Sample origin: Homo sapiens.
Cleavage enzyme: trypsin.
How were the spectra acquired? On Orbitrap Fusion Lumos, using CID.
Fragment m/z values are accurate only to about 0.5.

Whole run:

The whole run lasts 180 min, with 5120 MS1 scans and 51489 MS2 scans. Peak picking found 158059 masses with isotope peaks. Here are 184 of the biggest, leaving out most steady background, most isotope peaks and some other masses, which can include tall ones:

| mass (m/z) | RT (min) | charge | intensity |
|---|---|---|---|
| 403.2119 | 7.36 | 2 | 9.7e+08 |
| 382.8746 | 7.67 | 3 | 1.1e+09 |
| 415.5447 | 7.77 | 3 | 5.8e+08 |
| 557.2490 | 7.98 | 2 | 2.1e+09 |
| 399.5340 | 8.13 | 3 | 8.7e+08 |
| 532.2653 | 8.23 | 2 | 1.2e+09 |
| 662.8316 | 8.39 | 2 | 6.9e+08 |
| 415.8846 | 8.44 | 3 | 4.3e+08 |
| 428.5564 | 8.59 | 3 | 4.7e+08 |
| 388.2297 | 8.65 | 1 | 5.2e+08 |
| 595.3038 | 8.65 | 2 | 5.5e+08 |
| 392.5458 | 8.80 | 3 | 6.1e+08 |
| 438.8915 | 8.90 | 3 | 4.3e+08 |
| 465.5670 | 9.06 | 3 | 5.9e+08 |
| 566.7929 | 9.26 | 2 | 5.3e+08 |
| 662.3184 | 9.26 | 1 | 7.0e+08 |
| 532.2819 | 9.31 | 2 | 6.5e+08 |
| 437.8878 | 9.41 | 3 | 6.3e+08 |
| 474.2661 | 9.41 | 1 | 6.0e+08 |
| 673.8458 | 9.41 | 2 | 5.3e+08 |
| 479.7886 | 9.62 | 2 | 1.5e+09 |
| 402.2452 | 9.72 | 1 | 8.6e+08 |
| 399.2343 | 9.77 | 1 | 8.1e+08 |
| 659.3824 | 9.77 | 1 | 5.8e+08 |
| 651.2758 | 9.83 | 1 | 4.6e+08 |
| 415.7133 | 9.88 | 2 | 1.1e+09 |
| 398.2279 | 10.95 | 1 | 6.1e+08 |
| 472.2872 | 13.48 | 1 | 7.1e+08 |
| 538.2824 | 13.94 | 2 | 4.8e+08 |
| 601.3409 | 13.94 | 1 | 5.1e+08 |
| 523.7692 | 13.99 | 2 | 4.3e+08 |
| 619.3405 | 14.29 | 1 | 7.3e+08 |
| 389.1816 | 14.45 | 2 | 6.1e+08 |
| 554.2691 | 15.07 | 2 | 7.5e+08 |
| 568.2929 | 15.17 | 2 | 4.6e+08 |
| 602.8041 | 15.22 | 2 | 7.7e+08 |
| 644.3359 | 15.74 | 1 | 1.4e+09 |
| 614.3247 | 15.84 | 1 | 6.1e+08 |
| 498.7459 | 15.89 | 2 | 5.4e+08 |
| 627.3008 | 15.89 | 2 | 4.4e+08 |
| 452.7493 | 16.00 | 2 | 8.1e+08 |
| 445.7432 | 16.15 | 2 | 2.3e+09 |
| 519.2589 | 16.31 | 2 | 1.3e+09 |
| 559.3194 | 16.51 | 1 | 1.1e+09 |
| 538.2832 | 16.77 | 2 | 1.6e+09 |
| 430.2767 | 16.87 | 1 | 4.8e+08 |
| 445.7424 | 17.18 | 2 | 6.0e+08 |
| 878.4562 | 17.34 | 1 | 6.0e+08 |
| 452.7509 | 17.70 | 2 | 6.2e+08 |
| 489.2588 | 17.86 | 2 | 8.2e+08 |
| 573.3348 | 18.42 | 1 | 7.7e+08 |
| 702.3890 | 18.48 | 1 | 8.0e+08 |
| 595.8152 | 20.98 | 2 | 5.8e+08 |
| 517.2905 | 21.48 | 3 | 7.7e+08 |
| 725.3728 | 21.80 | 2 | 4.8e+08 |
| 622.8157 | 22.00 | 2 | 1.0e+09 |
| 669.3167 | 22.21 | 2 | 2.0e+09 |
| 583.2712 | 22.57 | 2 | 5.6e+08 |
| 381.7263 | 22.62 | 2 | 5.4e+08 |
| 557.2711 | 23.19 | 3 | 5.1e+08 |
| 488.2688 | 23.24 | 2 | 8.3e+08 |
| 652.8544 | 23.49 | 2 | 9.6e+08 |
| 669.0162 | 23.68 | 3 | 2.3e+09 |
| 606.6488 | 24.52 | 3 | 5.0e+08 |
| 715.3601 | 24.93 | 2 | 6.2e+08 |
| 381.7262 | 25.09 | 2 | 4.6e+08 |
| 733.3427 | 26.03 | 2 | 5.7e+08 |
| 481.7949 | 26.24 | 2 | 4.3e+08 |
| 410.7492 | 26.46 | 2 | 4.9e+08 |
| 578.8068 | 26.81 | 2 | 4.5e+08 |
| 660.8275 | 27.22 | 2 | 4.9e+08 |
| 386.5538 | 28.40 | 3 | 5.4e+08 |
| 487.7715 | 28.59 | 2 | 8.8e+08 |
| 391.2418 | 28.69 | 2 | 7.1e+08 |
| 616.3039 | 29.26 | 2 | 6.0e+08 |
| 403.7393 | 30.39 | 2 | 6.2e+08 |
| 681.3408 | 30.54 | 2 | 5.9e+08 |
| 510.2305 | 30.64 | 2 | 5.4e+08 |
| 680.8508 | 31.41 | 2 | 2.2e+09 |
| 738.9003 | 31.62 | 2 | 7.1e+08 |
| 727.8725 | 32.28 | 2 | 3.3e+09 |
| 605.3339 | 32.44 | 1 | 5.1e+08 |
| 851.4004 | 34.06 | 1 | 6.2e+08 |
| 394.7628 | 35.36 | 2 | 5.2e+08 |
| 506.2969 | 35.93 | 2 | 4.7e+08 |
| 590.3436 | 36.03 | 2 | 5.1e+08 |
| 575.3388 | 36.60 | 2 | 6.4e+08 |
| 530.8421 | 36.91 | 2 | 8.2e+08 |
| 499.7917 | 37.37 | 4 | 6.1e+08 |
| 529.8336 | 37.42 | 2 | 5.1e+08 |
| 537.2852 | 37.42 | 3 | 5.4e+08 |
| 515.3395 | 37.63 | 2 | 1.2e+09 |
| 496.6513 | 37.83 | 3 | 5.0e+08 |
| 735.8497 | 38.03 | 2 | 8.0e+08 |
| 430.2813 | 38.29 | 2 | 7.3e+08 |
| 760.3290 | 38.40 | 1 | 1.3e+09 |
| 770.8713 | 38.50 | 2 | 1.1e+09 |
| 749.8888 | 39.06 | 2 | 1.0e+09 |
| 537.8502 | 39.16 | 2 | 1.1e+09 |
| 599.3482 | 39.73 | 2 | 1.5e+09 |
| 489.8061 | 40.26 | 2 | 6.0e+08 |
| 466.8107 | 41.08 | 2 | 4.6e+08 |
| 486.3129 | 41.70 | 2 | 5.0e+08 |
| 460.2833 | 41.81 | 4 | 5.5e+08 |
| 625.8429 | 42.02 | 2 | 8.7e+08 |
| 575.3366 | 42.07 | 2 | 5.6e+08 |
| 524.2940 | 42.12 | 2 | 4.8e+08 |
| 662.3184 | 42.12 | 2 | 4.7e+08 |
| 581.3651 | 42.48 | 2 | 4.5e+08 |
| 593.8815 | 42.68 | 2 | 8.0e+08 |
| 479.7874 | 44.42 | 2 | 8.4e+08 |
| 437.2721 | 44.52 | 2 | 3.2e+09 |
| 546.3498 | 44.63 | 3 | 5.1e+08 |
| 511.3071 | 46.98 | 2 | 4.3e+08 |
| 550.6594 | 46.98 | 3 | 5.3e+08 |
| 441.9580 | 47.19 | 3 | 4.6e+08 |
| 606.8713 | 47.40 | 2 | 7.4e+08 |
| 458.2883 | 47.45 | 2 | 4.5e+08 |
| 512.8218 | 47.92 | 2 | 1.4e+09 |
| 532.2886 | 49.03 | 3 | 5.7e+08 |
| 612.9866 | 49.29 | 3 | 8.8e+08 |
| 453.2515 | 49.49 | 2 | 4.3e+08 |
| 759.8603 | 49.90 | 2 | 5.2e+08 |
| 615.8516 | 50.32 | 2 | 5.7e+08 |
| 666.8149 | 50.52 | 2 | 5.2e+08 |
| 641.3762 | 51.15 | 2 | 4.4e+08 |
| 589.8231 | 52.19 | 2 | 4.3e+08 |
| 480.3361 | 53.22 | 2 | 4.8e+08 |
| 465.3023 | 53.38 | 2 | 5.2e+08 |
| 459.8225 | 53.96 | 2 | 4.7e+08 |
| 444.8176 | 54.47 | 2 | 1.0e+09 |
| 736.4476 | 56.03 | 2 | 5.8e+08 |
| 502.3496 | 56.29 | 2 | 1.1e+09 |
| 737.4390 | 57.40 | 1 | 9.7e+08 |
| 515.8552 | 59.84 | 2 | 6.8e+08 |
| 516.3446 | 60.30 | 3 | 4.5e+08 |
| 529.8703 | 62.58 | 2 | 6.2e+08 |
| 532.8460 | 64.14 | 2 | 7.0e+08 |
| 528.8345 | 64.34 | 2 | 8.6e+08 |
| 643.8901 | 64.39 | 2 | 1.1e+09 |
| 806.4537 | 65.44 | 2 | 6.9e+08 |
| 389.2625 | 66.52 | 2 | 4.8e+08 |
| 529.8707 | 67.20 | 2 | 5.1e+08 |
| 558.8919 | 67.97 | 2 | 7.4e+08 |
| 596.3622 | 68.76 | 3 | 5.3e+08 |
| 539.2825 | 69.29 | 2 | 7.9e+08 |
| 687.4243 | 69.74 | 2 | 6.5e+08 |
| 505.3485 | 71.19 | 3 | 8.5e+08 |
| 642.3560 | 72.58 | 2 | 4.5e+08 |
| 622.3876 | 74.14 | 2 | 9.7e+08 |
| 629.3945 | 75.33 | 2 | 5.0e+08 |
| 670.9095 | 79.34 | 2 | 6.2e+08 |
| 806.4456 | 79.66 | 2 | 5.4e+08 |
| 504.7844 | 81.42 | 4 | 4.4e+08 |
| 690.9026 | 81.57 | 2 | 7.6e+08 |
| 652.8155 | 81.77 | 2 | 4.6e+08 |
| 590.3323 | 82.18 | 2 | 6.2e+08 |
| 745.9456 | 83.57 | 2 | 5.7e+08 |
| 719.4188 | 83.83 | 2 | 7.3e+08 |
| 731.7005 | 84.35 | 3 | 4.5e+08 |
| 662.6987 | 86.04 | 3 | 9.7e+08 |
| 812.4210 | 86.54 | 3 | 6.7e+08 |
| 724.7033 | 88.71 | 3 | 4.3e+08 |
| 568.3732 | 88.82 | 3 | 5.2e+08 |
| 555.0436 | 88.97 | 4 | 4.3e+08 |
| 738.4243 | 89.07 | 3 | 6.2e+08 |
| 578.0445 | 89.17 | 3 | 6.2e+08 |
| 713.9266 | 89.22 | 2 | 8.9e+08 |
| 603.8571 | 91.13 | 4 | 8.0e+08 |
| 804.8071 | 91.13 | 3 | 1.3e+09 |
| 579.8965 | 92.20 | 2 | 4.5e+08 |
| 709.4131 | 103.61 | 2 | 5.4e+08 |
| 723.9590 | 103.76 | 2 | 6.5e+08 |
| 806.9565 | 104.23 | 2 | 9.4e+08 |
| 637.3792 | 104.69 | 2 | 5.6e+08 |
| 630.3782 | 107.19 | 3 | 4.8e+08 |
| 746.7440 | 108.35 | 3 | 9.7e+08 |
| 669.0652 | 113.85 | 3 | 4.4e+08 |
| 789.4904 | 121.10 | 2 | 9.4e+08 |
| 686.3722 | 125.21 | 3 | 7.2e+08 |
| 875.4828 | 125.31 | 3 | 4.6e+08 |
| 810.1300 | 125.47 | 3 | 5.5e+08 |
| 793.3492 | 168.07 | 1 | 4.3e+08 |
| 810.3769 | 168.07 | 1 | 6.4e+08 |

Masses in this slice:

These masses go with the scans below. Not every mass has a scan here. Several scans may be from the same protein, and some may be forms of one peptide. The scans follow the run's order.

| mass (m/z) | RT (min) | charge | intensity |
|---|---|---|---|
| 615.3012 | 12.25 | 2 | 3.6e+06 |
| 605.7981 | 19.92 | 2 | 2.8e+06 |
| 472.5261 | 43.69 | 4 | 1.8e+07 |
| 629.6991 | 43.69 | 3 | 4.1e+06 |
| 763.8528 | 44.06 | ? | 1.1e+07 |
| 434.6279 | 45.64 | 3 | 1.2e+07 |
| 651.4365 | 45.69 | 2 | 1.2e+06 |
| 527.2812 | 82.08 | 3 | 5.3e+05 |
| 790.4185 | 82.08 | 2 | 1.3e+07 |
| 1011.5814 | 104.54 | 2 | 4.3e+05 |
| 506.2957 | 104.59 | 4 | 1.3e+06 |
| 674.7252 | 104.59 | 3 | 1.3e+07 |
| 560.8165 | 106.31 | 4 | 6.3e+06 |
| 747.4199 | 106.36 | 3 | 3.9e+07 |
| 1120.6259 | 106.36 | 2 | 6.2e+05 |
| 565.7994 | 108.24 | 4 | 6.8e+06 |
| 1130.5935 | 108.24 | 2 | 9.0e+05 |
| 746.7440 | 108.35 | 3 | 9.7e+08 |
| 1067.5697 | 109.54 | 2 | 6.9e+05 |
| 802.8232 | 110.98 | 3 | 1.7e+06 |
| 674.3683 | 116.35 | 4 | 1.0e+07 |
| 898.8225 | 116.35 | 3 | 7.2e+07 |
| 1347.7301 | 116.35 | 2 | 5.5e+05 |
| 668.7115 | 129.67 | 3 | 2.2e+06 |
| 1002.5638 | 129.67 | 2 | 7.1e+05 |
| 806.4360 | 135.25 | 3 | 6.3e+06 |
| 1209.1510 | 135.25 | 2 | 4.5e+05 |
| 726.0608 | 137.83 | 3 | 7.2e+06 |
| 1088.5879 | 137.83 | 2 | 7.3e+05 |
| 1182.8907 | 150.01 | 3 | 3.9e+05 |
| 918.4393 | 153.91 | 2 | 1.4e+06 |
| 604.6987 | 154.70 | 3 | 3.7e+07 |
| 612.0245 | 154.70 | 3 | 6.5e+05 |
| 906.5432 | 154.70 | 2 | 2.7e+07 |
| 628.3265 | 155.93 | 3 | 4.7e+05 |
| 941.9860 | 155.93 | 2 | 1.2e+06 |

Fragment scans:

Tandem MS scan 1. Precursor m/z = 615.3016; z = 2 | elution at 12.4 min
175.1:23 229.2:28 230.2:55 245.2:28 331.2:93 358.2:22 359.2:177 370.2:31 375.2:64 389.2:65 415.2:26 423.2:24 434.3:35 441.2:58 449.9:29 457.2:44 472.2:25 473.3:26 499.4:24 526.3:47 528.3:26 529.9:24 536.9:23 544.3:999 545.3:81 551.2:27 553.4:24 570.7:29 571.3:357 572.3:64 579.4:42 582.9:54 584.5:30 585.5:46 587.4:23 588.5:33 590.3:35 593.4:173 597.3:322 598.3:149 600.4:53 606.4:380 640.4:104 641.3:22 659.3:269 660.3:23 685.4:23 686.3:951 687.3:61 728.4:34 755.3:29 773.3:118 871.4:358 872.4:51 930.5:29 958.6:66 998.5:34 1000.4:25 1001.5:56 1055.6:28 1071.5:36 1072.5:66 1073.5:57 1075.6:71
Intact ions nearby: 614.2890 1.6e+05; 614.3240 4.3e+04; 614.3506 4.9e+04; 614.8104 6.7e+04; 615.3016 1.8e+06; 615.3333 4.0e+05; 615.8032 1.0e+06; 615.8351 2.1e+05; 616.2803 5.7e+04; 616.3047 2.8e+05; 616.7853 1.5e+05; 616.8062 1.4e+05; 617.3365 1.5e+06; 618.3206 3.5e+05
Proposed sequence: [+229.1629]-EPDDSPQGR (very strong)
Assignments: y1+ = 175.1, y4+ = 457.2, y4++ = 229.2, y5+ = 544.3, y6+ = 659.3, y8+ = 871.4, b1+ = 359.2, b3+ = 571.3, b4+ = 686.3, b5+ = 773.3, b7+ = 998.5, b8+ = 1055.6, y5-H2O+ = 526.3, b3-H2O+ = 553.4, b5-H2O+ = 755.3, a1+ = 331.2, parent-H2O++ = 606.4, y5+ isotope = 545.3, b3+ isotope = 572.3, y6+ isotope = 660.3, b4+ isotope = 687.3, y8+ isotope = 872.4

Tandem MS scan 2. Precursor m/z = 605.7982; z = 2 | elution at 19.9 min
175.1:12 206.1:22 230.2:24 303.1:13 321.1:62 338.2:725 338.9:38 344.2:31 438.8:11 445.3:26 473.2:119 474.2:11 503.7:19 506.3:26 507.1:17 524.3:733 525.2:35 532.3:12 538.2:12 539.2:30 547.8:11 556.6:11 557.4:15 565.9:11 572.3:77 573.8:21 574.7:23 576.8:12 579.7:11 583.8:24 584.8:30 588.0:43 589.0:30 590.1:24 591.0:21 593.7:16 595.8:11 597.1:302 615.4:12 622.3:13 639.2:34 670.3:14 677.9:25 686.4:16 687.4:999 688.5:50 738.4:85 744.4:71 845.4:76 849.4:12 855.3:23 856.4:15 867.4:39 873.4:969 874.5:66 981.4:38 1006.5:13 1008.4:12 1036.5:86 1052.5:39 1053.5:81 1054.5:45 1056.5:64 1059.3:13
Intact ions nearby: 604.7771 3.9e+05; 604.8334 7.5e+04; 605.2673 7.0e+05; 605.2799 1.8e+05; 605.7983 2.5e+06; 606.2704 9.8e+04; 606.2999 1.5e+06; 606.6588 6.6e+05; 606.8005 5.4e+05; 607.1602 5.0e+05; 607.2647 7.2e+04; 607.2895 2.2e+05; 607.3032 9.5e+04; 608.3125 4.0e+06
Proposed sequence: [+229.1629]-NEVDGEYR (very strong)
Assignments: y1+ = 175.1, y2+ = 338.2, y4+ = 524.3, y5+ = 639.2, y6+ = 738.4, y7+ = 867.4, b1+ = 344.2, b2+ = 473.2, b3+ = 572.3, b4+ = 687.4, b5+ = 744.4, b6+ = 873.4, b7+ = 1036.5, y2-NH3+ = 321.1, y4-H2O+ = 506.3, b6-H2O+ = 855.3, a2+ = 445.3, a6+ = 845.4, parent-H2O++ = 597.1, b2+ isotope = 474.2, y4+ isotope = 525.2, b4+ isotope = 688.5, b6+ isotope = 874.5

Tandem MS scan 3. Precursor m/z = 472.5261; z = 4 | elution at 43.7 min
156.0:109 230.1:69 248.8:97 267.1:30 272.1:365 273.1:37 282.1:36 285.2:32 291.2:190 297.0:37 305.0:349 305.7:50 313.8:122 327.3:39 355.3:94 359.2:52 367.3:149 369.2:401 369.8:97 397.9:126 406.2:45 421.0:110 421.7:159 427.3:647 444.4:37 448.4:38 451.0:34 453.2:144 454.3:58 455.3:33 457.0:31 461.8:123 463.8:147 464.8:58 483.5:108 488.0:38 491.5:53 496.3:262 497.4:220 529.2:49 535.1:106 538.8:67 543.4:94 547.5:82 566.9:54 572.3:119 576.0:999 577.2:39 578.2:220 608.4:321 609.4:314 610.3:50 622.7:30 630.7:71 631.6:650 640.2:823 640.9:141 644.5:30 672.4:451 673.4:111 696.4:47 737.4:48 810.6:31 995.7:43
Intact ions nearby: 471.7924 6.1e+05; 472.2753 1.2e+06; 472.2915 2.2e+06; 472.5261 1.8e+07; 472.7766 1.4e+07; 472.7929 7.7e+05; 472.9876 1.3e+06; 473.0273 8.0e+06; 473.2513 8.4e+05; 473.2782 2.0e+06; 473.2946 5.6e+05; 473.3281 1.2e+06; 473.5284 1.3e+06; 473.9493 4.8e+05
Proposed sequence: [+229.1629]-HELQGQK[+229.1629]PLLEH (very strong)
Assignments: y1+ = 156.0, y2+ = 285.2, y5+ = 608.4, y6++ = 483.5, y7++ = 547.5, y8++ = 576.0, y9++ = 640.2, y10++ = 696.4, b1+ = 367.3, b2+ = 496.3, b2++ = 248.8, b4+ = 737.4, b4++ = 369.2, b5++ = 397.9, b6++ = 461.8, b10+++ = 535.1, b11+++ = 578.2, y2-H2O+ = 267.1, b3++ or y5++ = 305.0, b7+++ or y9+++ = 427.3, b6-NH3++ or b6-H2O++ = 453.2

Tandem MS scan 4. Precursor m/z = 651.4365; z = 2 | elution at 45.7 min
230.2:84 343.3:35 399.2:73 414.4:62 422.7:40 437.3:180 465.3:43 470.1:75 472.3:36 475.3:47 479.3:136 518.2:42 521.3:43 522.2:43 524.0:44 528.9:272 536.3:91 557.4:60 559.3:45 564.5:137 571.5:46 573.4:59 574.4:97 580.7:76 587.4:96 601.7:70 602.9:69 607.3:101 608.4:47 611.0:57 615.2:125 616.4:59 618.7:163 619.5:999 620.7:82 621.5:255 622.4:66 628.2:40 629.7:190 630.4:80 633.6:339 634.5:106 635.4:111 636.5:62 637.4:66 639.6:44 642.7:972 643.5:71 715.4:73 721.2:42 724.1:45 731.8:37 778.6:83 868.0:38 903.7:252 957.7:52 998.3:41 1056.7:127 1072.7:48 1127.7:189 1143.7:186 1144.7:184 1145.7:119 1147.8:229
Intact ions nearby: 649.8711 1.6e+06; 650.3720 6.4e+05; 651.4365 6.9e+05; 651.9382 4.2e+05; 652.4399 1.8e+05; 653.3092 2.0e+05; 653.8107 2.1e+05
Proposed sequence: [+229.1629]-K[+229.1629]GSLLVAR (strong)
Assignments: y5+ = 571.5, y7+ = 715.4, b1+ = 587.4, b5+ = 957.7, b5++ = 479.3, b6+ = 1056.7, b6++ = 528.9, b7+ = 1127.7, b7++ = 564.5, a1+ = 559.3, parent-H2O++ = 642.7

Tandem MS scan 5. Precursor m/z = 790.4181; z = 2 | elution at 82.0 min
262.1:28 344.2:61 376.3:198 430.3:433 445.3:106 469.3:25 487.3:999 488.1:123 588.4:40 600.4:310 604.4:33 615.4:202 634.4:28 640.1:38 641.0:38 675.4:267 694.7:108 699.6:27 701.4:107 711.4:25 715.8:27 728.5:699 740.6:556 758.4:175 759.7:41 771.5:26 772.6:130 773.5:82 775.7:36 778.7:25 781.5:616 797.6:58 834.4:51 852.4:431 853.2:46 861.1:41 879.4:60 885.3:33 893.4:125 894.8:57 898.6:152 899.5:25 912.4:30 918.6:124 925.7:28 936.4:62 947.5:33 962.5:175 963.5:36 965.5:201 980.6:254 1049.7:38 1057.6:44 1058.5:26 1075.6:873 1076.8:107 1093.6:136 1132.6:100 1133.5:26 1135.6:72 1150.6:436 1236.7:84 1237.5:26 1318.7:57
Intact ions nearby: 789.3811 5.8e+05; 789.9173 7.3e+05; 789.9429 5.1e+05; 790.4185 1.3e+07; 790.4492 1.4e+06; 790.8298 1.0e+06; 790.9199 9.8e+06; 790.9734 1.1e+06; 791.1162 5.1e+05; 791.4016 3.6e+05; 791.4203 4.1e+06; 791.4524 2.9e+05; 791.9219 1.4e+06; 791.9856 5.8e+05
Proposed sequence: [+229.1629]-NTGIIC[+47.9847]TIGPASR (strong)
Assignments: y2+ = 262.1, y4+ = 430.3, y5+ = 487.3, y6+ = 600.4, y7+ = 701.4, y8+ = 852.4, y9+ = 965.5, y11+ = 1135.6, y12+ = 1236.7, b1+ = 344.2, b2+ = 445.3, b4+ = 615.4, b5+ = 728.5, b6+ = 879.4, b7+ = 980.6, b8+ = 1093.6, b9+ = 1150.6, b11+ = 1318.7, y5-H2O+ = 469.3, y8-H2O+ = 834.4, y9-H2O+ = 947.5, b5-NH3+ = 711.4, b7-H2O+ = 962.5, b8-H2O+ = 1075.6, b9-H2O+ = 1132.6, parent-H2O++ = 781.5, y5+ isotope = 488.1, b8-H2O+ isotope = 1076.8, y12+ isotope = 1237.5

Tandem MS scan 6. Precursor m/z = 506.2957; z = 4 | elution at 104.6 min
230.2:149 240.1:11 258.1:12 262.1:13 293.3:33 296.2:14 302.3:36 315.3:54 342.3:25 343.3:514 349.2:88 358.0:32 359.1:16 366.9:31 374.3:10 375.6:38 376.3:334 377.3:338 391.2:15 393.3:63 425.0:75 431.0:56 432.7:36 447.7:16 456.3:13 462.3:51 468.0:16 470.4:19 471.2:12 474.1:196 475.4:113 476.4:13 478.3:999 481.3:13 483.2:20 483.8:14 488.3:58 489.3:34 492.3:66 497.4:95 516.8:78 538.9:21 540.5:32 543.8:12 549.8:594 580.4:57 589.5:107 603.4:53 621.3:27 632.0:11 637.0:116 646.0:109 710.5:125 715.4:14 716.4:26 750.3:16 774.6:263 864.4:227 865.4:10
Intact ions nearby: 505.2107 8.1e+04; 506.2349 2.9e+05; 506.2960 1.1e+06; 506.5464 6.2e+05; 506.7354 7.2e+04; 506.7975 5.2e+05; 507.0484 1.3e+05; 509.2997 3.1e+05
Proposed sequence: [+229.1629]-HAPDVVLDTLEQVK[+229.1629] (very strong)
Assignments: y1+ = 376.3, y2+ = 475.4, y3+ = 603.4, y3++ = 302.3, y6++ = 474.1, b6++ = 425.0, b8++ = 538.9, b9++ = 589.5, b10++ = 646.0, b11++ = 710.5, b12++ = 774.6, b10-H2O++ = 637.0, y2+ isotope = 476.4

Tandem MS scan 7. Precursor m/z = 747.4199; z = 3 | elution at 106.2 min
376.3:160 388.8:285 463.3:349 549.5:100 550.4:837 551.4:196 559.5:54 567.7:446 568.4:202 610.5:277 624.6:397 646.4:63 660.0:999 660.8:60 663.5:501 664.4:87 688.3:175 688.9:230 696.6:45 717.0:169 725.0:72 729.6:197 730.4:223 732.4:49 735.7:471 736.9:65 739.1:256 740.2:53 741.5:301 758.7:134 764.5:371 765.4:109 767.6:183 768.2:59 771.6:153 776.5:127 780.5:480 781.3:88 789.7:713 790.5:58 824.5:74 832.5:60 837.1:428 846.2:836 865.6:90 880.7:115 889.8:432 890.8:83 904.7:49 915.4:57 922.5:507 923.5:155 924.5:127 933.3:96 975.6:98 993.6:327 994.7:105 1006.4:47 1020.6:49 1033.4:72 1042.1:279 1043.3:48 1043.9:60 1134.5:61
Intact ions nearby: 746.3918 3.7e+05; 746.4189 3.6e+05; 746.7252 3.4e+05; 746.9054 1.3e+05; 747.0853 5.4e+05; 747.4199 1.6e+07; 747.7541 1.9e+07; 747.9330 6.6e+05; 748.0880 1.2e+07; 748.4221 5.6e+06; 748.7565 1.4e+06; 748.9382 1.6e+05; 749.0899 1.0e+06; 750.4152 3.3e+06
Proposed sequence: [+229.1629]-FRQDLMNIAGTTLSSK[+229.1629] (very strong)
Assignments: y1+ = 376.3, y2+ = 463.3, y3+ = 550.4, y4+ = 663.5, y5+ = 764.5, y6+ = 865.6, y7+ = 922.5, y8+ = 993.6, b4+ = 776.5, b4++ = 388.8, b6+ = 1020.6, b7+ = 1134.5, b7++ = 567.7, b8++ = 624.6, b9++ = 660.0, b10++ = 688.3, b11++ = 739.1, b12++ = 789.7, b13++ = 846.2, b14++ = 889.8, b15++ = 933.3, y4-NH3+ = 646.4, b12-H2O++ = 780.5, b13-H2O++ = 837.1, parent-H2O+++ = 741.5, y3+ isotope = 551.4, y4+ isotope = 664.4, y5+ isotope = 765.4, y7+ isotope = 923.5, y8+ isotope = 994.7

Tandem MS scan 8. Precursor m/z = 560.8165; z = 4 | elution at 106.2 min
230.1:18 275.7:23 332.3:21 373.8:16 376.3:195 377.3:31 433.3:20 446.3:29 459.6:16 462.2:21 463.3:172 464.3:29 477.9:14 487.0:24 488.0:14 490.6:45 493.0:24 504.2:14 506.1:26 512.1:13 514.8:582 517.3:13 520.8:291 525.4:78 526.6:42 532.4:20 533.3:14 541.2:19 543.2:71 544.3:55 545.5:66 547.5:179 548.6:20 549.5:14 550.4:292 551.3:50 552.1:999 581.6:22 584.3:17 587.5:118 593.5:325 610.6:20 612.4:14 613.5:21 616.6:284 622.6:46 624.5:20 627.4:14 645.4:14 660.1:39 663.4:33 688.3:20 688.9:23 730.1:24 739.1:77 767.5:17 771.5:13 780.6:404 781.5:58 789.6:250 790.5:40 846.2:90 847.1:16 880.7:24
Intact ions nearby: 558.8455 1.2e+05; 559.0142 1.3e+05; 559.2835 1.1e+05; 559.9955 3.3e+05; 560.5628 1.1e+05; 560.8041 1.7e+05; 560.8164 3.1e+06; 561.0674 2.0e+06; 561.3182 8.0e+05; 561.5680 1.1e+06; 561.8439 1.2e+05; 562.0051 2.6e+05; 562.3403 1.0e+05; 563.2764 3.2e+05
The same neutral mass as scan 7, in a different charge state and at about the same time. The peaks in common include scan 7's b9++, b11++, b12++, b13++, y1+, y2+, y3+ and y4+.
Proposed sequence: [+229.1629]-FRQDLMNIAGTTLSSK[+229.1629] (very strong)
Assignments: y1+ = 376.3, y2+ = 463.3, y3+ = 550.4, y4+ = 663.4, b9++ = 660.1, b11++ = 739.1, b12++ = 789.6, b13++ = 846.2, y2-NH3+ = 446.3, b12-H2O++ = 780.6, y2+ isotope = 464.3, y3+ isotope = 551.3

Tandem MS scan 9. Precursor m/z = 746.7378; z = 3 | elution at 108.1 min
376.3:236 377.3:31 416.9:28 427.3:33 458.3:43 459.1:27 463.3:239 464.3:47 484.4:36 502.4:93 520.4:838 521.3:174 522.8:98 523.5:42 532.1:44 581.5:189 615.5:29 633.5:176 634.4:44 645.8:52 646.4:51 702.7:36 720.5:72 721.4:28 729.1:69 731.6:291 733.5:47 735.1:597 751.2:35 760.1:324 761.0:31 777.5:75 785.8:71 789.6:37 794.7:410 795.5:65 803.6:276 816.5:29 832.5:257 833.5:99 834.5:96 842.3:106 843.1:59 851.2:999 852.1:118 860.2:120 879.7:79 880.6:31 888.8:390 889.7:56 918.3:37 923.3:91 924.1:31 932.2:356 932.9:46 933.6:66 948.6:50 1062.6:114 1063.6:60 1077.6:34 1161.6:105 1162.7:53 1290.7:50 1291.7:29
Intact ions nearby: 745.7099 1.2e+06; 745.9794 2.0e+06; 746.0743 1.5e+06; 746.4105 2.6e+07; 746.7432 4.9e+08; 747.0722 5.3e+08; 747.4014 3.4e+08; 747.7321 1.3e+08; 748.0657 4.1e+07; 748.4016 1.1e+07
Proposed sequence: [+229.1629]-GADFLVTEVENGGSLGSK[+229.1629] (very strong)
Assignments: y1+ = 376.3, y2+ = 463.3, y3+ = 520.4, y4+ = 633.5, y5+ = 720.5, y6+ = 777.5, y7+ = 834.5, y8+ = 948.6, y9+ = 1077.6, b5+ = 733.5, b6+ = 832.5, b7+ = 933.6, b8+ = 1062.6, b9+ = 1161.6, b9++ = 581.5, b10+ = 1290.7, b12++ = 731.6, b13++ = 760.1, b14++ = 803.6, b15++ = 860.2, b16++ = 888.8, b17++ = 932.2, y3-H2O+ = 502.4, y4-H2O+ = 615.5, y7-H2O+ = 816.5, b14-H2O++ = 794.7, b15-H2O++ = 851.2, y1+ isotope = 377.3, y2+ isotope = 464.3, y3+ isotope = 521.3, y4+ isotope = 634.4, y5+ isotope = 721.4, b6+ isotope = 833.5, b8+ isotope = 1063.6, b9+ isotope = 1162.7, b10+ isotope = 1291.7

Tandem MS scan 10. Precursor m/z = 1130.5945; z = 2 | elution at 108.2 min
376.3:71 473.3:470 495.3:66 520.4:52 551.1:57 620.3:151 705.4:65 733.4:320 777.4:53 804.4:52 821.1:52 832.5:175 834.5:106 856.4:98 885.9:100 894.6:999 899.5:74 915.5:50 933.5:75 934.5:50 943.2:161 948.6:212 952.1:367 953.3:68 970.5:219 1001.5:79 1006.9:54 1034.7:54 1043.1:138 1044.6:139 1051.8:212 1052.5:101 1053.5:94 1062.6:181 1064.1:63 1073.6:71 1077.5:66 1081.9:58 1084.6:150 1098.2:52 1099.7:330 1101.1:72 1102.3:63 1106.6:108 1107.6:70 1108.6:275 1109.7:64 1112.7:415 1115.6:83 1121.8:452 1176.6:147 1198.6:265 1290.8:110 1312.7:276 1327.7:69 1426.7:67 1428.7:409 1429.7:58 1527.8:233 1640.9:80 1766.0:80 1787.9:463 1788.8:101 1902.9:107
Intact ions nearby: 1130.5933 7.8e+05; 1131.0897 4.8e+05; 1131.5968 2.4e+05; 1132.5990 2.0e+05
Compared with scan 9, this peptide measures about 21.98 Da heavier. Recurring here: that scan's b6+, b7+, b8+, y1+, y3+, y6+, y7+ and y8+. Shifted by that mass: scan 9's b10+ to 1312.7, y9+ to 1099.7.
Proposed sequence: [+229.1629]-GADFLVTEVENGGSLGSK[+229.1629] with a sodium ion in place of a proton (+21.982 Da); the site is not settled (strong)
Assignments: y1+ = 376.3, y3+ = 520.4, y6+ = 777.4, y7+ = 834.5, y8+ = 948.6, y9+ = 1099.7, y10+ = 1198.6, y11+ = 1327.7, y12+ = 1428.7, y13+ = 1527.8, y14+ = 1640.9, y14++ = 821.1, y15+ = 1787.9, y15++ = 894.6, y16+ = 1902.9, y16++ = 952.1, b3+ = 473.3, b4+ = 620.3, b5+ = 733.4, b6+ = 832.5, b7+ = 933.5, b8+ = 1062.6, b10+ = 1312.7, b11+ = 1426.7, y16-H2O++ = 943.2, b7-H2O+ = 915.5, b8-H2O+ = 1044.6, a5+ = 705.4, a6+ = 804.4, a8+ = 1034.7, parent-H2O++ = 1121.8, b7+ isotope = 934.5, y12+ isotope = 1429.7, y15+ isotope = 1788.8

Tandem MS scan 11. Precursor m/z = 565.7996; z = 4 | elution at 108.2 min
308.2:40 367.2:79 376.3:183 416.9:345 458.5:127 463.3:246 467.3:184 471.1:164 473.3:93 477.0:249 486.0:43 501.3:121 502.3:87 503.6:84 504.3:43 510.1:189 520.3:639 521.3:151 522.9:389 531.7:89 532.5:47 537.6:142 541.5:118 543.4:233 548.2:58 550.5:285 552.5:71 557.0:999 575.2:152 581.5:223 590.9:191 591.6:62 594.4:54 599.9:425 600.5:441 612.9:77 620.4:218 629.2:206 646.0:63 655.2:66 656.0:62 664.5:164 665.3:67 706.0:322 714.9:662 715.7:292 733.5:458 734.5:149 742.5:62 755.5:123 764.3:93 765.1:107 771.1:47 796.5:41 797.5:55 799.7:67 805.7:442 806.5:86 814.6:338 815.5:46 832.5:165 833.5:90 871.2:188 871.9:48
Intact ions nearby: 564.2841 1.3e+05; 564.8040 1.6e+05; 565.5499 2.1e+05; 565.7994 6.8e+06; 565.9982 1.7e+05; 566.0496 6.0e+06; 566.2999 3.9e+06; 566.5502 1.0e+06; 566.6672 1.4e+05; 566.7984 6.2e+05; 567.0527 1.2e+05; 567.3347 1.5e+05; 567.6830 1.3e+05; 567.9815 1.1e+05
Proposed sequence: no reliable match

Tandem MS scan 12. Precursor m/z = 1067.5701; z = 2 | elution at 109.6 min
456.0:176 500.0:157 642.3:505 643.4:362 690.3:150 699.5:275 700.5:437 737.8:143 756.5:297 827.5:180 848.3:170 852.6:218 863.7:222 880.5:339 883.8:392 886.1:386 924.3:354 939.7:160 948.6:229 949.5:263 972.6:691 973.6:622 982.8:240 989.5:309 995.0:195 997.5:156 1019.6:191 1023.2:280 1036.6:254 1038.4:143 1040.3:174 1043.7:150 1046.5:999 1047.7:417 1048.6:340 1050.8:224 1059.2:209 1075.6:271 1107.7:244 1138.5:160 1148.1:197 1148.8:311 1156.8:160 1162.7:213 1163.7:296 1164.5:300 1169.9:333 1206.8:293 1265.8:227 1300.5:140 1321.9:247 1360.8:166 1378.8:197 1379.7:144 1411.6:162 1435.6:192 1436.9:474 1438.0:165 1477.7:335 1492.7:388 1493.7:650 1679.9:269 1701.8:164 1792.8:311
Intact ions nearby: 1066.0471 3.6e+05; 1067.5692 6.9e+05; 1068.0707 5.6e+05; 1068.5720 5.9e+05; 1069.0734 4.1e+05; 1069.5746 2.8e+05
Proposed sequence: [+229.1629]-IIADNAGYDSADLVAQLR (moderate)
Assignments: y6+ = 699.5, y9+ = 972.6, y13+ = 1378.8, y14+ = 1492.7, b4+ = 642.3, b5+ = 756.5, b6+ = 827.5, b9+ = 1162.7, b12+ = 1435.6, b15-NH3+ = 1701.8, a8+ = 1019.6, y13+ isotope = 1379.7

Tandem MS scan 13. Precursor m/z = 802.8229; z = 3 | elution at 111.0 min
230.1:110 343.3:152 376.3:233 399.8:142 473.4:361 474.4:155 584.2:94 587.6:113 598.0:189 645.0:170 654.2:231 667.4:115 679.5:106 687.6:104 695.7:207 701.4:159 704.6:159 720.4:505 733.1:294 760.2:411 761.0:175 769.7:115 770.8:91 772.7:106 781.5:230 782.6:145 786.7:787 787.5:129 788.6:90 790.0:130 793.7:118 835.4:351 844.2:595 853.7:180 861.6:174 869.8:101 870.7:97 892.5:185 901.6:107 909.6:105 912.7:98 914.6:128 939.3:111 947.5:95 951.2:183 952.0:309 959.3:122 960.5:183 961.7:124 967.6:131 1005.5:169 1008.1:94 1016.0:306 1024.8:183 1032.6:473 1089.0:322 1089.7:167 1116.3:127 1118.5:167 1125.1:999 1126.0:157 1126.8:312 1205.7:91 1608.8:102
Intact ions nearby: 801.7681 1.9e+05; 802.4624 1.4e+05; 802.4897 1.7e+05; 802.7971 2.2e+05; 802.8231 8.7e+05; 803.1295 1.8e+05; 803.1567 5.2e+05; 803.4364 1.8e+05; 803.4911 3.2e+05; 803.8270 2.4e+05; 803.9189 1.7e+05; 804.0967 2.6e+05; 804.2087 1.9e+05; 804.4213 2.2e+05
Proposed sequence: [+229.1629]-IYVDDGLISLQVK[+229.1629]QK[+229.1629] (very strong)
Assignments: y1+ = 376.3, y3+ = 861.6, y7++ = 645.0, y8++ = 701.4, y10++ = 786.7, y11++ = 844.2, y12++ = 901.6, y13++ = 951.2, y14++ = 1032.6, b1+ = 343.3, b4+ = 720.4, b5+ = 835.4, b6+ = 892.5, b7+ = 1005.5, b8+ = 1118.5, b9+ = 1205.7, b13++ = 952.0, b14++ = 1016.0

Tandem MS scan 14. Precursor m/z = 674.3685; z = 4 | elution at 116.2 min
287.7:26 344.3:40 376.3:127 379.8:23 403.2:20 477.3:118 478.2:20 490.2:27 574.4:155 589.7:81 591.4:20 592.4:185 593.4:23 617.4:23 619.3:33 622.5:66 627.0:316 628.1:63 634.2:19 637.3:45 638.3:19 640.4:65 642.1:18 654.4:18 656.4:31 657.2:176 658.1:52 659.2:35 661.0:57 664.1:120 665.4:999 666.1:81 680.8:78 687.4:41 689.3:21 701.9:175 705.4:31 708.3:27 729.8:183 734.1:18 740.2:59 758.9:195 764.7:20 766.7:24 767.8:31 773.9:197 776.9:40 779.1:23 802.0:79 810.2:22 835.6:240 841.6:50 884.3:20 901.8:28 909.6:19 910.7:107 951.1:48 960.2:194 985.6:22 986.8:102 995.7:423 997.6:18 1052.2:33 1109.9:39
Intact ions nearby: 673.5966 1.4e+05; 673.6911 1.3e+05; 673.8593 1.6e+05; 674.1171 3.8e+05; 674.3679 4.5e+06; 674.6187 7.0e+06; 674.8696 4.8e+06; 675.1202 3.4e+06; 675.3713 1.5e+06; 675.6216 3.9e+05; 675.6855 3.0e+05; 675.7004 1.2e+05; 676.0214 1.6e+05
Proposed sequence: TATESFASDPILYRPVAVALDTK[+229.1629] (very strong)
Assignments: y1+ = 376.3, y2+ = 477.3, y3+ = 592.4, y4+ = 705.4, b4+ = 403.2, b5+ = 490.2, b6+ = 637.3, b7+ = 708.3, b12++ = 617.4, b14++ = 776.9, b17++ = 910.7, b18++ = 960.2, b19++ = 995.7, b20++ = 1052.2, b21++ = 1109.9, y3-H2O+ = 574.4, y4-H2O+ = 687.4, b6-H2O+ = 619.3, b19-H2O++ = 986.8, y13-H2O++ or y21-H2O+++ = 835.6, y2+ isotope = 478.2, y3+ isotope = 593.4, b6+ isotope = 638.3

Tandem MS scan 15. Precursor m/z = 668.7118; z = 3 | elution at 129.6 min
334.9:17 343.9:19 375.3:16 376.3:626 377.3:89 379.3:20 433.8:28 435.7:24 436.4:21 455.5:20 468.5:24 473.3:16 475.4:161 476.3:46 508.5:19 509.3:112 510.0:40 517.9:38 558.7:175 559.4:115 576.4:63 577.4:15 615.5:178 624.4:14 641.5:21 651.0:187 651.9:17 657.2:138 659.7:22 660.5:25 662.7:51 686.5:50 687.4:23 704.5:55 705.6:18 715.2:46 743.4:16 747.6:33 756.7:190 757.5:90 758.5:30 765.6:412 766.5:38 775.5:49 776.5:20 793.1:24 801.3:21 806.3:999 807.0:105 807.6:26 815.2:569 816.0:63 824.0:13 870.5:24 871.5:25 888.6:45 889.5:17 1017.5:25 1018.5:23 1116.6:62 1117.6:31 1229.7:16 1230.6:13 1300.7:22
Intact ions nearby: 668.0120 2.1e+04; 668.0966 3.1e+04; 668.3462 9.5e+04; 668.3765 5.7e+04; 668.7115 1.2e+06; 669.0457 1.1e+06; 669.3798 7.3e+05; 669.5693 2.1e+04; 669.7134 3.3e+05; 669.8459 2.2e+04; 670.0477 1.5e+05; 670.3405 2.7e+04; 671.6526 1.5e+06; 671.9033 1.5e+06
Proposed sequence: [+229.1629]-SLHDALC[+47.9847]VLAQTVK[+229.1629] (strong)
Assignments: y1+ = 376.3, y2+ = 475.4, y3+ = 576.4, y4+ = 704.5, y5+ = 775.5, y6+ = 888.6, b6++ = 433.8, b7+ = 1017.5, b7++ = 509.3, b8+ = 1116.6, b8++ = 558.7, b9+ = 1229.7, b9++ = 615.5, b10+ = 1300.7, b10++ = 651.0, b12++ = 765.6, b13++ = 815.2, y4-H2O+ = 686.5, y6-H2O+ = 870.5, b12-H2O++ = 756.7, y2+ isotope = 476.3, y3+ isotope = 577.4, y4+ isotope = 705.6, y5+ isotope = 776.5, y6+ isotope = 889.5, b8+ isotope = 1117.6, b9+ isotope = 1230.6

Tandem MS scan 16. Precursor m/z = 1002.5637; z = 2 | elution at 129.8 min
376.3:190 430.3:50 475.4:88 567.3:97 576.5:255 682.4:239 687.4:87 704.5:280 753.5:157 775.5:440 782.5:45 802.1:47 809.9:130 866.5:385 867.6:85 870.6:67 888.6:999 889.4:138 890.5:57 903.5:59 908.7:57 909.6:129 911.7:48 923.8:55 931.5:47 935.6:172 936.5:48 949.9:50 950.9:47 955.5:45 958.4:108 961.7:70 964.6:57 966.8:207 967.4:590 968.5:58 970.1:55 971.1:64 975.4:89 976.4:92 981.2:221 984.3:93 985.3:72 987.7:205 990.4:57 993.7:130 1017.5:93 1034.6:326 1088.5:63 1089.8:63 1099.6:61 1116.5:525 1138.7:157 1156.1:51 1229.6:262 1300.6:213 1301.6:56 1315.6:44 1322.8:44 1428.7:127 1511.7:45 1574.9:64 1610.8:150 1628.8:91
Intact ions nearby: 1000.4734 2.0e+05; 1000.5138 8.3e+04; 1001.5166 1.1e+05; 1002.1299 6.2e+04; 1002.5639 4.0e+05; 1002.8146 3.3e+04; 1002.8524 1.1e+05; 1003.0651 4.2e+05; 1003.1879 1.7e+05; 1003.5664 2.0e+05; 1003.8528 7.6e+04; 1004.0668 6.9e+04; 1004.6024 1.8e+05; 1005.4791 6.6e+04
The same neutral mass as scan 15, at another charge and at about the same time. Shared peaks include that scan's b9+, b10+, y1+, y2+, y3+, y4+, y5+ and y6+.
Proposed sequence: [+229.1629]-SLHDALC[+47.9847]VLAQTVK[+229.1629] (strong)
Assignments: y1+ = 376.3, y2+ = 475.4, y3+ = 576.5, y4+ = 704.5, y5+ = 775.5, y6+ = 888.6, y7+ = 987.7, y8+ = 1138.7, y10+ = 1322.8, y12+ = 1574.9, b2+ = 430.3, b3+ = 567.3, b4+ = 682.4, b5+ = 753.5, b6+ = 866.5, b7+ = 1017.5, b8+ = 1116.5, b9+ = 1229.6, b10+ = 1300.6, b11+ = 1428.7, b13+ = 1628.8, y4-NH3+ = 687.4, y6-H2O+ = 870.6, b12-H2O+ = 1511.7, b13-H2O+ = 1610.8, a8+ = 1088.5, parent-H2O++ = 993.7, b6+ isotope = 867.6, y6+ isotope = 889.4, b10+ isotope = 1301.6

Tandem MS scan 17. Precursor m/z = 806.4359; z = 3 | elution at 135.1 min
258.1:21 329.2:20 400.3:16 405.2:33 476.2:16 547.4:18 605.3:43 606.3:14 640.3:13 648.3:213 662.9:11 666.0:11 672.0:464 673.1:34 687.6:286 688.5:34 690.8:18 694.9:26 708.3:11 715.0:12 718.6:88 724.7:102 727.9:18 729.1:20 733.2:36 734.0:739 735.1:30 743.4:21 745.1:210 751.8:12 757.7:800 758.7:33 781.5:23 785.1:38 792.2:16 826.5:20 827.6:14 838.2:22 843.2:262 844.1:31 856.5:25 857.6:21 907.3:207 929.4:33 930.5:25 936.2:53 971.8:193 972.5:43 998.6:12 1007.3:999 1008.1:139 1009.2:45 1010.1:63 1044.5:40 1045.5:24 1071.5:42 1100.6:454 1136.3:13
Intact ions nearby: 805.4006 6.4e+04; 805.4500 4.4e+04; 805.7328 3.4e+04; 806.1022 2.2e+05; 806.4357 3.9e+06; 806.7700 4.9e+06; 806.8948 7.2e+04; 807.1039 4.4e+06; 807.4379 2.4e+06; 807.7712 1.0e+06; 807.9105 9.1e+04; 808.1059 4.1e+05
Proposed sequence: [+229.1629]-GIFPVLC[+57.0215]K[+229.1629]DPVQEAWAE (very strong)
Assignments: y3+ = 405.2, y5+ = 605.3, y6+ = 733.2, y8+ = 929.4, y9+ = 1044.5, y11++ = 781.5, y12++ = 838.2, y14++ = 936.2, b5+ = 743.4, b6+ = 856.5, b8++ = 687.6, b9++ = 745.1, b11++ = 843.2, b12++ = 907.3, b13++ = 971.8, b14++ = 1007.3, b15++ = 1100.6, y5+ isotope = 606.3, y8+ isotope = 930.5, y9+ isotope = 1045.5

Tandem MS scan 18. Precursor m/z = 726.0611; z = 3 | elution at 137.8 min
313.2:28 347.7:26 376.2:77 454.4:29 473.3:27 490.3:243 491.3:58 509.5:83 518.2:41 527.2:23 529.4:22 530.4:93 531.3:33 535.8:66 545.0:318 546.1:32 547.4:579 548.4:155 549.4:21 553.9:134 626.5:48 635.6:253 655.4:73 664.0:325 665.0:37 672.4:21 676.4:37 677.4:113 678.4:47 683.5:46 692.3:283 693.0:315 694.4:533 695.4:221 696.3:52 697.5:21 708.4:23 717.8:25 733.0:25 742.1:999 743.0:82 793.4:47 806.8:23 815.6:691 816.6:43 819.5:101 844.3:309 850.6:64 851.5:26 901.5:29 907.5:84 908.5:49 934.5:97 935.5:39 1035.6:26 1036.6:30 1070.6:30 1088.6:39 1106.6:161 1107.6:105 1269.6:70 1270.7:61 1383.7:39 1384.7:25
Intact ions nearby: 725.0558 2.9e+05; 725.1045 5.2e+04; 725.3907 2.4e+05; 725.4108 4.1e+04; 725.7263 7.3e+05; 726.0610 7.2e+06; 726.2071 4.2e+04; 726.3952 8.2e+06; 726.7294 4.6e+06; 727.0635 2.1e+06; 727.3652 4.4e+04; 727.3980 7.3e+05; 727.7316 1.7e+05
Proposed sequence: [+229.1629]-LSIEDFTAYGGVFGNK[+229.1629] (very strong)
Assignments: y1+ = 376.2, y2+ = 490.3, y3+ = 547.4, y4+ = 694.4, y4++ = 347.7, y5+ = 793.4, y6+ = 850.6, y7+ = 907.5, y7++ = 454.4, y8+ = 1070.6, y8++ = 535.8, b4+ = 672.4, b6+ = 934.5, b7+ = 1035.6, b8+ = 1106.6, b8++ = 553.9, b9+ = 1269.6, b9++ = 635.6, b10++ = 664.0, b11+ = 1383.7, b11++ = 692.3, b12++ = 742.1, b13++ = 815.6, b14++ = 844.3, y2-NH3+ = 473.3, y3-H2O+ = 529.4, y3-NH3+ = 530.4, y4-H2O+ = 676.4, y4-NH3+ = 677.4, b8-H2O+ = 1088.6, b8-H2O++ = 545.0, b11-H2O++ = 683.5, b12-H2O++ = 733.0, y2+ isotope = 491.3, y3-NH3+ isotope = 531.3, y3+ isotope = 548.4, y4-NH3+ isotope = 678.4, y6+ isotope = 851.5, b6+ isotope = 935.5, b8+ isotope = 1107.6, b9+ isotope = 1270.7, b11+ isotope = 1384.7

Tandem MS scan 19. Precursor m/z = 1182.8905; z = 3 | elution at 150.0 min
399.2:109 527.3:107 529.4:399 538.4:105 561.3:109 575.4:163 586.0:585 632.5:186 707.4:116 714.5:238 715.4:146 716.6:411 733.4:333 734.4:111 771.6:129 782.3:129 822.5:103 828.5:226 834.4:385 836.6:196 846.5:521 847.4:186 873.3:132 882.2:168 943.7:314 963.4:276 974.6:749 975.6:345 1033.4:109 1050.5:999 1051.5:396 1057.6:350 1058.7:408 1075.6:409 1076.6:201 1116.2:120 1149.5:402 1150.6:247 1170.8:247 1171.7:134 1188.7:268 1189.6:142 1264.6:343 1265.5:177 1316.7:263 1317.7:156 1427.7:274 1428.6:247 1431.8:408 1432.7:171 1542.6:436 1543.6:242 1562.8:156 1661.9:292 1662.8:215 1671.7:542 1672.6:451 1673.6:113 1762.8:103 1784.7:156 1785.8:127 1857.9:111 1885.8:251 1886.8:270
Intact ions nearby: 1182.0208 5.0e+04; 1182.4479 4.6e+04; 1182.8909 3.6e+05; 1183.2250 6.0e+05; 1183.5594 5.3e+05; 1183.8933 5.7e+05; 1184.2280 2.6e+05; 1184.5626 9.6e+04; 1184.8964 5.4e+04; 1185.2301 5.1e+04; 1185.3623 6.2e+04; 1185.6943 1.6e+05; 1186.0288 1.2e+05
Proposed sequence: [+229.1629]-TTEATLQTIQDMVTIEDYDVSEC[+57.0215]FQHSR (very strong)
Assignments: y3+ = 399.2, y4+ = 527.3, y6+ = 834.4, y7+ = 963.4, y8+ = 1050.5, y9+ = 1149.5, y9++ = 575.4, y10+ = 1264.6, y11+ = 1427.7, y11++ = 714.5, y12+ = 1542.6, y13+ = 1671.7, y13++ = 836.6, y14+ = 1784.7, y15+ = 1885.8, y15++ = 943.7, y17++ = 1058.7, y18++ = 1116.2, b3+ = 561.3, b4+ = 632.5, b5+ = 733.4, b6+ = 846.5, b7+ = 974.6, b8+ = 1075.6, b8++ = 538.4, b9+ = 1188.7, b10+ = 1316.7, b11+ = 1431.8, b11++ = 716.6, b12+ = 1562.8, b13+ = 1661.9, b14+ = 1762.8, b14++ = 882.2, y8-NH3+ = 1033.4, b6-H2O+ = 828.5, b8-H2O+ = 1057.6, b5+ isotope = 734.4, b6+ isotope = 847.4, b7+ isotope = 975.6, y8+ isotope = 1051.5, b8+ isotope = 1076.6, y9+ isotope = 1150.6, b9+ isotope = 1189.6, y10+ isotope = 1265.5, b10+ isotope = 1317.7, y11+ isotope = 1428.6, b11+ isotope = 1432.7, y12+ isotope = 1543.6, b13+ isotope = 1662.8, y13+ isotope = 1672.6, y14+ isotope = 1785.8, y15+ isotope = 1886.8

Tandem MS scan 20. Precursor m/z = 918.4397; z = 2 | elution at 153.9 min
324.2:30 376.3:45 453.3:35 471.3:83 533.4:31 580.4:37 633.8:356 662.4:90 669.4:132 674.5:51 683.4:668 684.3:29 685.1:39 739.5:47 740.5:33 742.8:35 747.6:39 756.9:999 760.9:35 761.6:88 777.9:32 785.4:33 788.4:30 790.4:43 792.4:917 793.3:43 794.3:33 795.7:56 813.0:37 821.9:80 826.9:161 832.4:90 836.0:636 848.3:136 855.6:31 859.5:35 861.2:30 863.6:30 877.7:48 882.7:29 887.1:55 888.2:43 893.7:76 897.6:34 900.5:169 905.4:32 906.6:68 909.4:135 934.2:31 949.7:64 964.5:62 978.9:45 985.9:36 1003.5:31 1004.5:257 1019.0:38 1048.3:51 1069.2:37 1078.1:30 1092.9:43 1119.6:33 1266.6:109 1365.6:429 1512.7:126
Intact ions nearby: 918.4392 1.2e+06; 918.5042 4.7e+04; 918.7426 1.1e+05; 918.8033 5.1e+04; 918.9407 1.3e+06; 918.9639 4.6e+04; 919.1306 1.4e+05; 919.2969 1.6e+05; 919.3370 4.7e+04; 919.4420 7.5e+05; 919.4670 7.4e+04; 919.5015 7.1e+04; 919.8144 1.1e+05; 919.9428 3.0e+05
Proposed sequence: [+229.1629]-FGVEQDVDM[+15.9949]VFASF (very strong)
Assignments: y3+ = 324.2, y4+ = 471.3, y7+ = 832.4, b3+ = 533.4, b4+ = 662.4, b5+ = 790.4, b6+ = 905.4, b7+ = 1004.5, b8+ = 1119.6, b9+ = 1266.6, b10+ = 1365.6, b11+ = 1512.7, y4-H2O+ = 453.3, parent-H2O++ = 909.4

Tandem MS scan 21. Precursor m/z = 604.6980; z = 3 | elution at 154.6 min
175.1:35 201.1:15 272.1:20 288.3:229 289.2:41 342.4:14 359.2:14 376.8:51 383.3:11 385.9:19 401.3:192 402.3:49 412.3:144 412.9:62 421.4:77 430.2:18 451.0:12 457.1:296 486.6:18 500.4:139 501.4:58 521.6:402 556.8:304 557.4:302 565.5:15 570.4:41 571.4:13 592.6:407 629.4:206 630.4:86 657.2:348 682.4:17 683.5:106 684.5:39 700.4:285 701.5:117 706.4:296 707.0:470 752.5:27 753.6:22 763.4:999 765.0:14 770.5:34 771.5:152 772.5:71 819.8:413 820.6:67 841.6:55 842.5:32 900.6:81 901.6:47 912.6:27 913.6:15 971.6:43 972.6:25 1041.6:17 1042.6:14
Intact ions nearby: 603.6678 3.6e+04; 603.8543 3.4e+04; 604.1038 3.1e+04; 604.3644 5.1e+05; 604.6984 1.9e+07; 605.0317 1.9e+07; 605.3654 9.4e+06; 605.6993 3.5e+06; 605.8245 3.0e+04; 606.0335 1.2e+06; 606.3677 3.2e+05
Proposed sequence: [+229.1629]-QVLLSAAEAAEVILR (very strong)
Assignments: y1+ = 175.1, y2+ = 288.3, y3+ = 401.3, y4+ = 500.4, y5+ = 629.4, y6+ = 700.4, y7+ = 771.5, y8+ = 900.6, y9+ = 971.6, y10+ = 1042.6, b3+ = 570.4, b4+ = 683.5, b5+ = 770.5, b6+ = 841.6, b7+ = 912.6, b7++ = 457.1, b8++ = 521.6, b9++ = 556.8, b10++ = 592.6, b11++ = 657.2, b12++ = 706.4, b13++ = 763.4, b14++ = 819.8, b5-H2O+ = 752.5, y3+ isotope = 402.3, y4+ isotope = 501.4, b3+ isotope = 571.4, y5+ isotope = 630.4, b4+ isotope = 684.5, y6+ isotope = 701.5, y7+ isotope = 772.5, b6+ isotope = 842.5, y8+ isotope = 901.6, b7+ isotope = 913.6, y9+ isotope = 972.6

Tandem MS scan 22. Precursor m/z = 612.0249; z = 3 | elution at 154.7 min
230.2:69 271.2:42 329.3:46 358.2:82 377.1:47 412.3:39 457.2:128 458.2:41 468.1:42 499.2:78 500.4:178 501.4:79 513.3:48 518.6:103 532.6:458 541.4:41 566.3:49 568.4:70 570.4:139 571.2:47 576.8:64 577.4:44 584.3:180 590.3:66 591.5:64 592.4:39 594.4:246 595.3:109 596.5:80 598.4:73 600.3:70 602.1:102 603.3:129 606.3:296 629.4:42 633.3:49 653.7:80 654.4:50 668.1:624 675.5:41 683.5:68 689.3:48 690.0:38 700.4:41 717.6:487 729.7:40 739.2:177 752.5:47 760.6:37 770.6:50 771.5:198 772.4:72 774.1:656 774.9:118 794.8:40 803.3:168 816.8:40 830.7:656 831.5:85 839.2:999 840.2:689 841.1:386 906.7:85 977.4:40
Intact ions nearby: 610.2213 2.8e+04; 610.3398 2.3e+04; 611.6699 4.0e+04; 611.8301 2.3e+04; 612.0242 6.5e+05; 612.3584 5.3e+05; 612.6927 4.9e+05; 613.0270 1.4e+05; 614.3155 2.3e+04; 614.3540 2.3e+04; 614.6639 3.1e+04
Relative to scan 21, this peptide measures about 21.98 Da heavier. Shared peaks include scan 21's b3+, b4+, b5+, y4+, y5+, y6+ and y7+. Moved by the same mass, divided by the ion's charge: scan 21's b10++ to 603.3, b11++ to 668.1, b12++ to 717.6, b13++ to 774.1, b14++ to 830.7.
Proposed sequence: [+229.1629]-QVLLSAAEAAEVILR + a sodium ion in place of a proton (+21.982 Da) (site open) (strong)
Assignments: y4+ = 500.4, y5+ = 629.4, y6+ = 700.4, y7+ = 771.5, y13++ = 689.3, y14++ = 739.2, b1+ = 358.2, b2+ = 457.2, b3+ = 570.4, b4+ = 683.5, b5+ = 770.6, b10++ = 603.3, b11++ = 668.1, b12++ = 717.6, b13++ = 774.1, b14++ = 830.7, b5-H2O+ = 752.5, b10-H2O++ = 594.4, b8++ or y10++ = 532.6, parent-H2O+++ = 606.3, b2+ isotope = 458.2, y4+ isotope = 501.4, b3+ isotope = 571.2, y7+ isotope = 772.4

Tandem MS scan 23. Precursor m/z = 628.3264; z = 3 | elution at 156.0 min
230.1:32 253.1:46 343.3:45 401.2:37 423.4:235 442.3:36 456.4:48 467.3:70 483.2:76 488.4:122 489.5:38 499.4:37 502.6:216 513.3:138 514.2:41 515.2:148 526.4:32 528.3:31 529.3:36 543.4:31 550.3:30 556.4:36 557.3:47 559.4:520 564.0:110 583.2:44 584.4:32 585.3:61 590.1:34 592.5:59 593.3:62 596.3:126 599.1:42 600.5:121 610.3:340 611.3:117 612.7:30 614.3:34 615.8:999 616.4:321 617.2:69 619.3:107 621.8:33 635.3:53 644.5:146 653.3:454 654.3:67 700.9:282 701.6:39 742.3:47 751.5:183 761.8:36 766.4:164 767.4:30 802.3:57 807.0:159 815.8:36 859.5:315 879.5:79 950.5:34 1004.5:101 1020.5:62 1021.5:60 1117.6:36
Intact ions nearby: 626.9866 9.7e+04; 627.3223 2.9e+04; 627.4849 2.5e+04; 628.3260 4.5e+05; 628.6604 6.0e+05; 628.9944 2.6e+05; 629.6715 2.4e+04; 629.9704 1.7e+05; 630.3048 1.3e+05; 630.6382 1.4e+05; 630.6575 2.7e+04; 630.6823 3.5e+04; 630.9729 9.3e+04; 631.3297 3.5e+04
Proposed sequence: [+229.1629]-EGTIGDMAILGITESF (strong)
Assignments: y2+ = 253.1, y4+ = 483.2, y5+ = 596.3, y6+ = 653.3, y7+ = 766.4, y8+ = 879.5, y9+ = 950.5, b6+ = 802.3, b8+ = 1004.5, b8++ = 502.6, b9+ = 1117.6, b9++ = 559.4, b10++ = 615.8, b11++ = 644.5, b12++ = 700.9, b13++ = 751.5, b15++ = 859.5, b3-H2O+ = 499.4, b9-H2O++ = 550.3, b14-H2O++ = 807.0, y6+ isotope = 654.3, y7+ isotope = 767.4

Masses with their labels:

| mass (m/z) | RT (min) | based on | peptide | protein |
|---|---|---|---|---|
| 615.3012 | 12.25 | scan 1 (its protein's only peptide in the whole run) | [+229.1629]-EPDDSPQGR | MRC2 (rests on one peptide) |
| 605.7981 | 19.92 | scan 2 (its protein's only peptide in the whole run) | [+229.1629]-NEVDGEYR | PRDM15 (rests on one peptide) |
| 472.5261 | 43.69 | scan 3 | [+229.1629]-HELQGQK[+229.1629]PLLEH | FAM114A2 |
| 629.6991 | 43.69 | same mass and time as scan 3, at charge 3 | [+229.1629]-HELQGQK[+229.1629]PLLEH | FAM114A2 |
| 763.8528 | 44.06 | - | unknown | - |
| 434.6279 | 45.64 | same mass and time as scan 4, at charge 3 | [+229.1629]-K[+229.1629]GSLLVAR | ATP6AP1 |
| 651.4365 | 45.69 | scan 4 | [+229.1629]-K[+229.1629]GSLLVAR | ATP6AP1 |
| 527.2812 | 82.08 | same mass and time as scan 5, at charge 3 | [+229.1629]-NTGIIC[+47.9847]TIGPASR | PKM |
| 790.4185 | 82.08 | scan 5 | [+229.1629]-NTGIIC[+47.9847]TIGPASR | PKM |
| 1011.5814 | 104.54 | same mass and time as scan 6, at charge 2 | [+229.1629]-HAPDVVLDTLEQVK[+229.1629] | SRGAP1 |
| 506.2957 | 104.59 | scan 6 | [+229.1629]-HAPDVVLDTLEQVK[+229.1629] | SRGAP1 |
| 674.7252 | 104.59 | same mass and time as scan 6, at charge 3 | [+229.1629]-HAPDVVLDTLEQVK[+229.1629] | SRGAP1 |
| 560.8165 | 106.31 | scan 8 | [+229.1629]-FRQDLMNIAGTTLSSK[+229.1629] | CCT2 |
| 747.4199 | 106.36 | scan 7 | [+229.1629]-FRQDLMNIAGTTLSSK[+229.1629] | CCT2 |
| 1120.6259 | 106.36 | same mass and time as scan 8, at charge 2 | [+229.1629]-FRQDLMNIAGTTLSSK[+229.1629] | CCT2 |
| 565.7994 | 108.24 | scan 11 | unknown | - |
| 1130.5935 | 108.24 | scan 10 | [+229.1629]-GADFLVTEVENGGSLGSK[+229.1629] plus a sodium ion in place of a proton (+21.982 Da), site not determined | PKM |
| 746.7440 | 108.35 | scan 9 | [+229.1629]-GADFLVTEVENGGSLGSK[+229.1629] | PKM |
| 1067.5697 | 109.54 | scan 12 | [+229.1629]-IIADNAGYDSADLVAQLR (uncertain) | CCT2, if the peptide is right |
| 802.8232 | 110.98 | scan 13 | [+229.1629]-IYVDDGLISLQVK[+229.1629]QK[+229.1629] | PKM |
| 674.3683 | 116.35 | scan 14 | TATESFASDPILYRPVAVALDTK[+229.1629] | PKM |
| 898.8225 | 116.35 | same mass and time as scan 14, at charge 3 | TATESFASDPILYRPVAVALDTK[+229.1629] | PKM |
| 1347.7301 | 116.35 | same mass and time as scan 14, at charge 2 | TATESFASDPILYRPVAVALDTK[+229.1629] | PKM |
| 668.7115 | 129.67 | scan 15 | [+229.1629]-SLHDALC[+47.9847]VLAQTVK[+229.1629] | CCT2 |
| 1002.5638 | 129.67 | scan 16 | [+229.1629]-SLHDALC[+47.9847]VLAQTVK[+229.1629] | CCT2 |
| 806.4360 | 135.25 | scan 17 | [+229.1629]-GIFPVLC[+57.0215]K[+229.1629]DPVQEAWAE | PKM |
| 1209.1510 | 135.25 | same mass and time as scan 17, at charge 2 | [+229.1629]-GIFPVLC[+57.0215]K[+229.1629]DPVQEAWAE | PKM |
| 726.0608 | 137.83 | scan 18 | [+229.1629]-LSIEDFTAYGGVFGNK[+229.1629] | ATP6AP1 |
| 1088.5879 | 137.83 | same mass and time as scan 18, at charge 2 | [+229.1629]-LSIEDFTAYGGVFGNK[+229.1629] | ATP6AP1 |
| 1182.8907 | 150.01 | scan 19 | [+229.1629]-TTEATLQTIQDMVTIEDYDVSEC[+57.0215]FQHSR | SRGAP1 |
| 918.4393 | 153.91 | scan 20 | [+229.1629]-FGVEQDVDM[+15.9949]VFASF | PKM |
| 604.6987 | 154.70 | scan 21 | [+229.1629]-QVLLSAAEAAEVILR | CCT2 |
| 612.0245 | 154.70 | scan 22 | [+229.1629]-QVLLSAAEAAEVILR, carrying a sodium ion in place of a proton (+21.982 Da) at an undetermined site | CCT2 |
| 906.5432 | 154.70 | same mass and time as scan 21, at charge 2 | [+229.1629]-QVLLSAAEAAEVILR | CCT2 |
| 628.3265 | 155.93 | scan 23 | [+229.1629]-EGTIGDMAILGITESF | CCT2 |
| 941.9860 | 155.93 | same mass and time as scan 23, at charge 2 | [+229.1629]-EGTIGDMAILGITESF | CCT2 |

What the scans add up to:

- Scans 4 and 18: 2 peptides of V-type proton ATPase subunit S1 (ATP6AP1, Q15904). These scans cover residues 97-112 and 380-387 of its 470 residues.
- Scans 5, 9, 10, 13, 14, 17 and 20: 6 peptides of Pyruvate kinase PKM (PKM, P14618). These scans cover residues 44-56, 93-115, 174-206, 231-244 and 468-484 of its 531 residues.
- Scans 6 and 19: 2 peptides of SLIT-ROBO Rho GTPase-activating protein 1 (SRGAP1, Q7Z6B7). These scans cover residues 379-406 and 984-997 of its 1085 residues.
- Scans 7, 8, 15, 16, 21, 22 and 23: 4 peptides of T-complex protein 1 subunit beta (CCT2, P78371). These scans cover residues 155-170, 389-402, 482-497 and 502-516 of its 535 residues. Scan 12 may belong here too.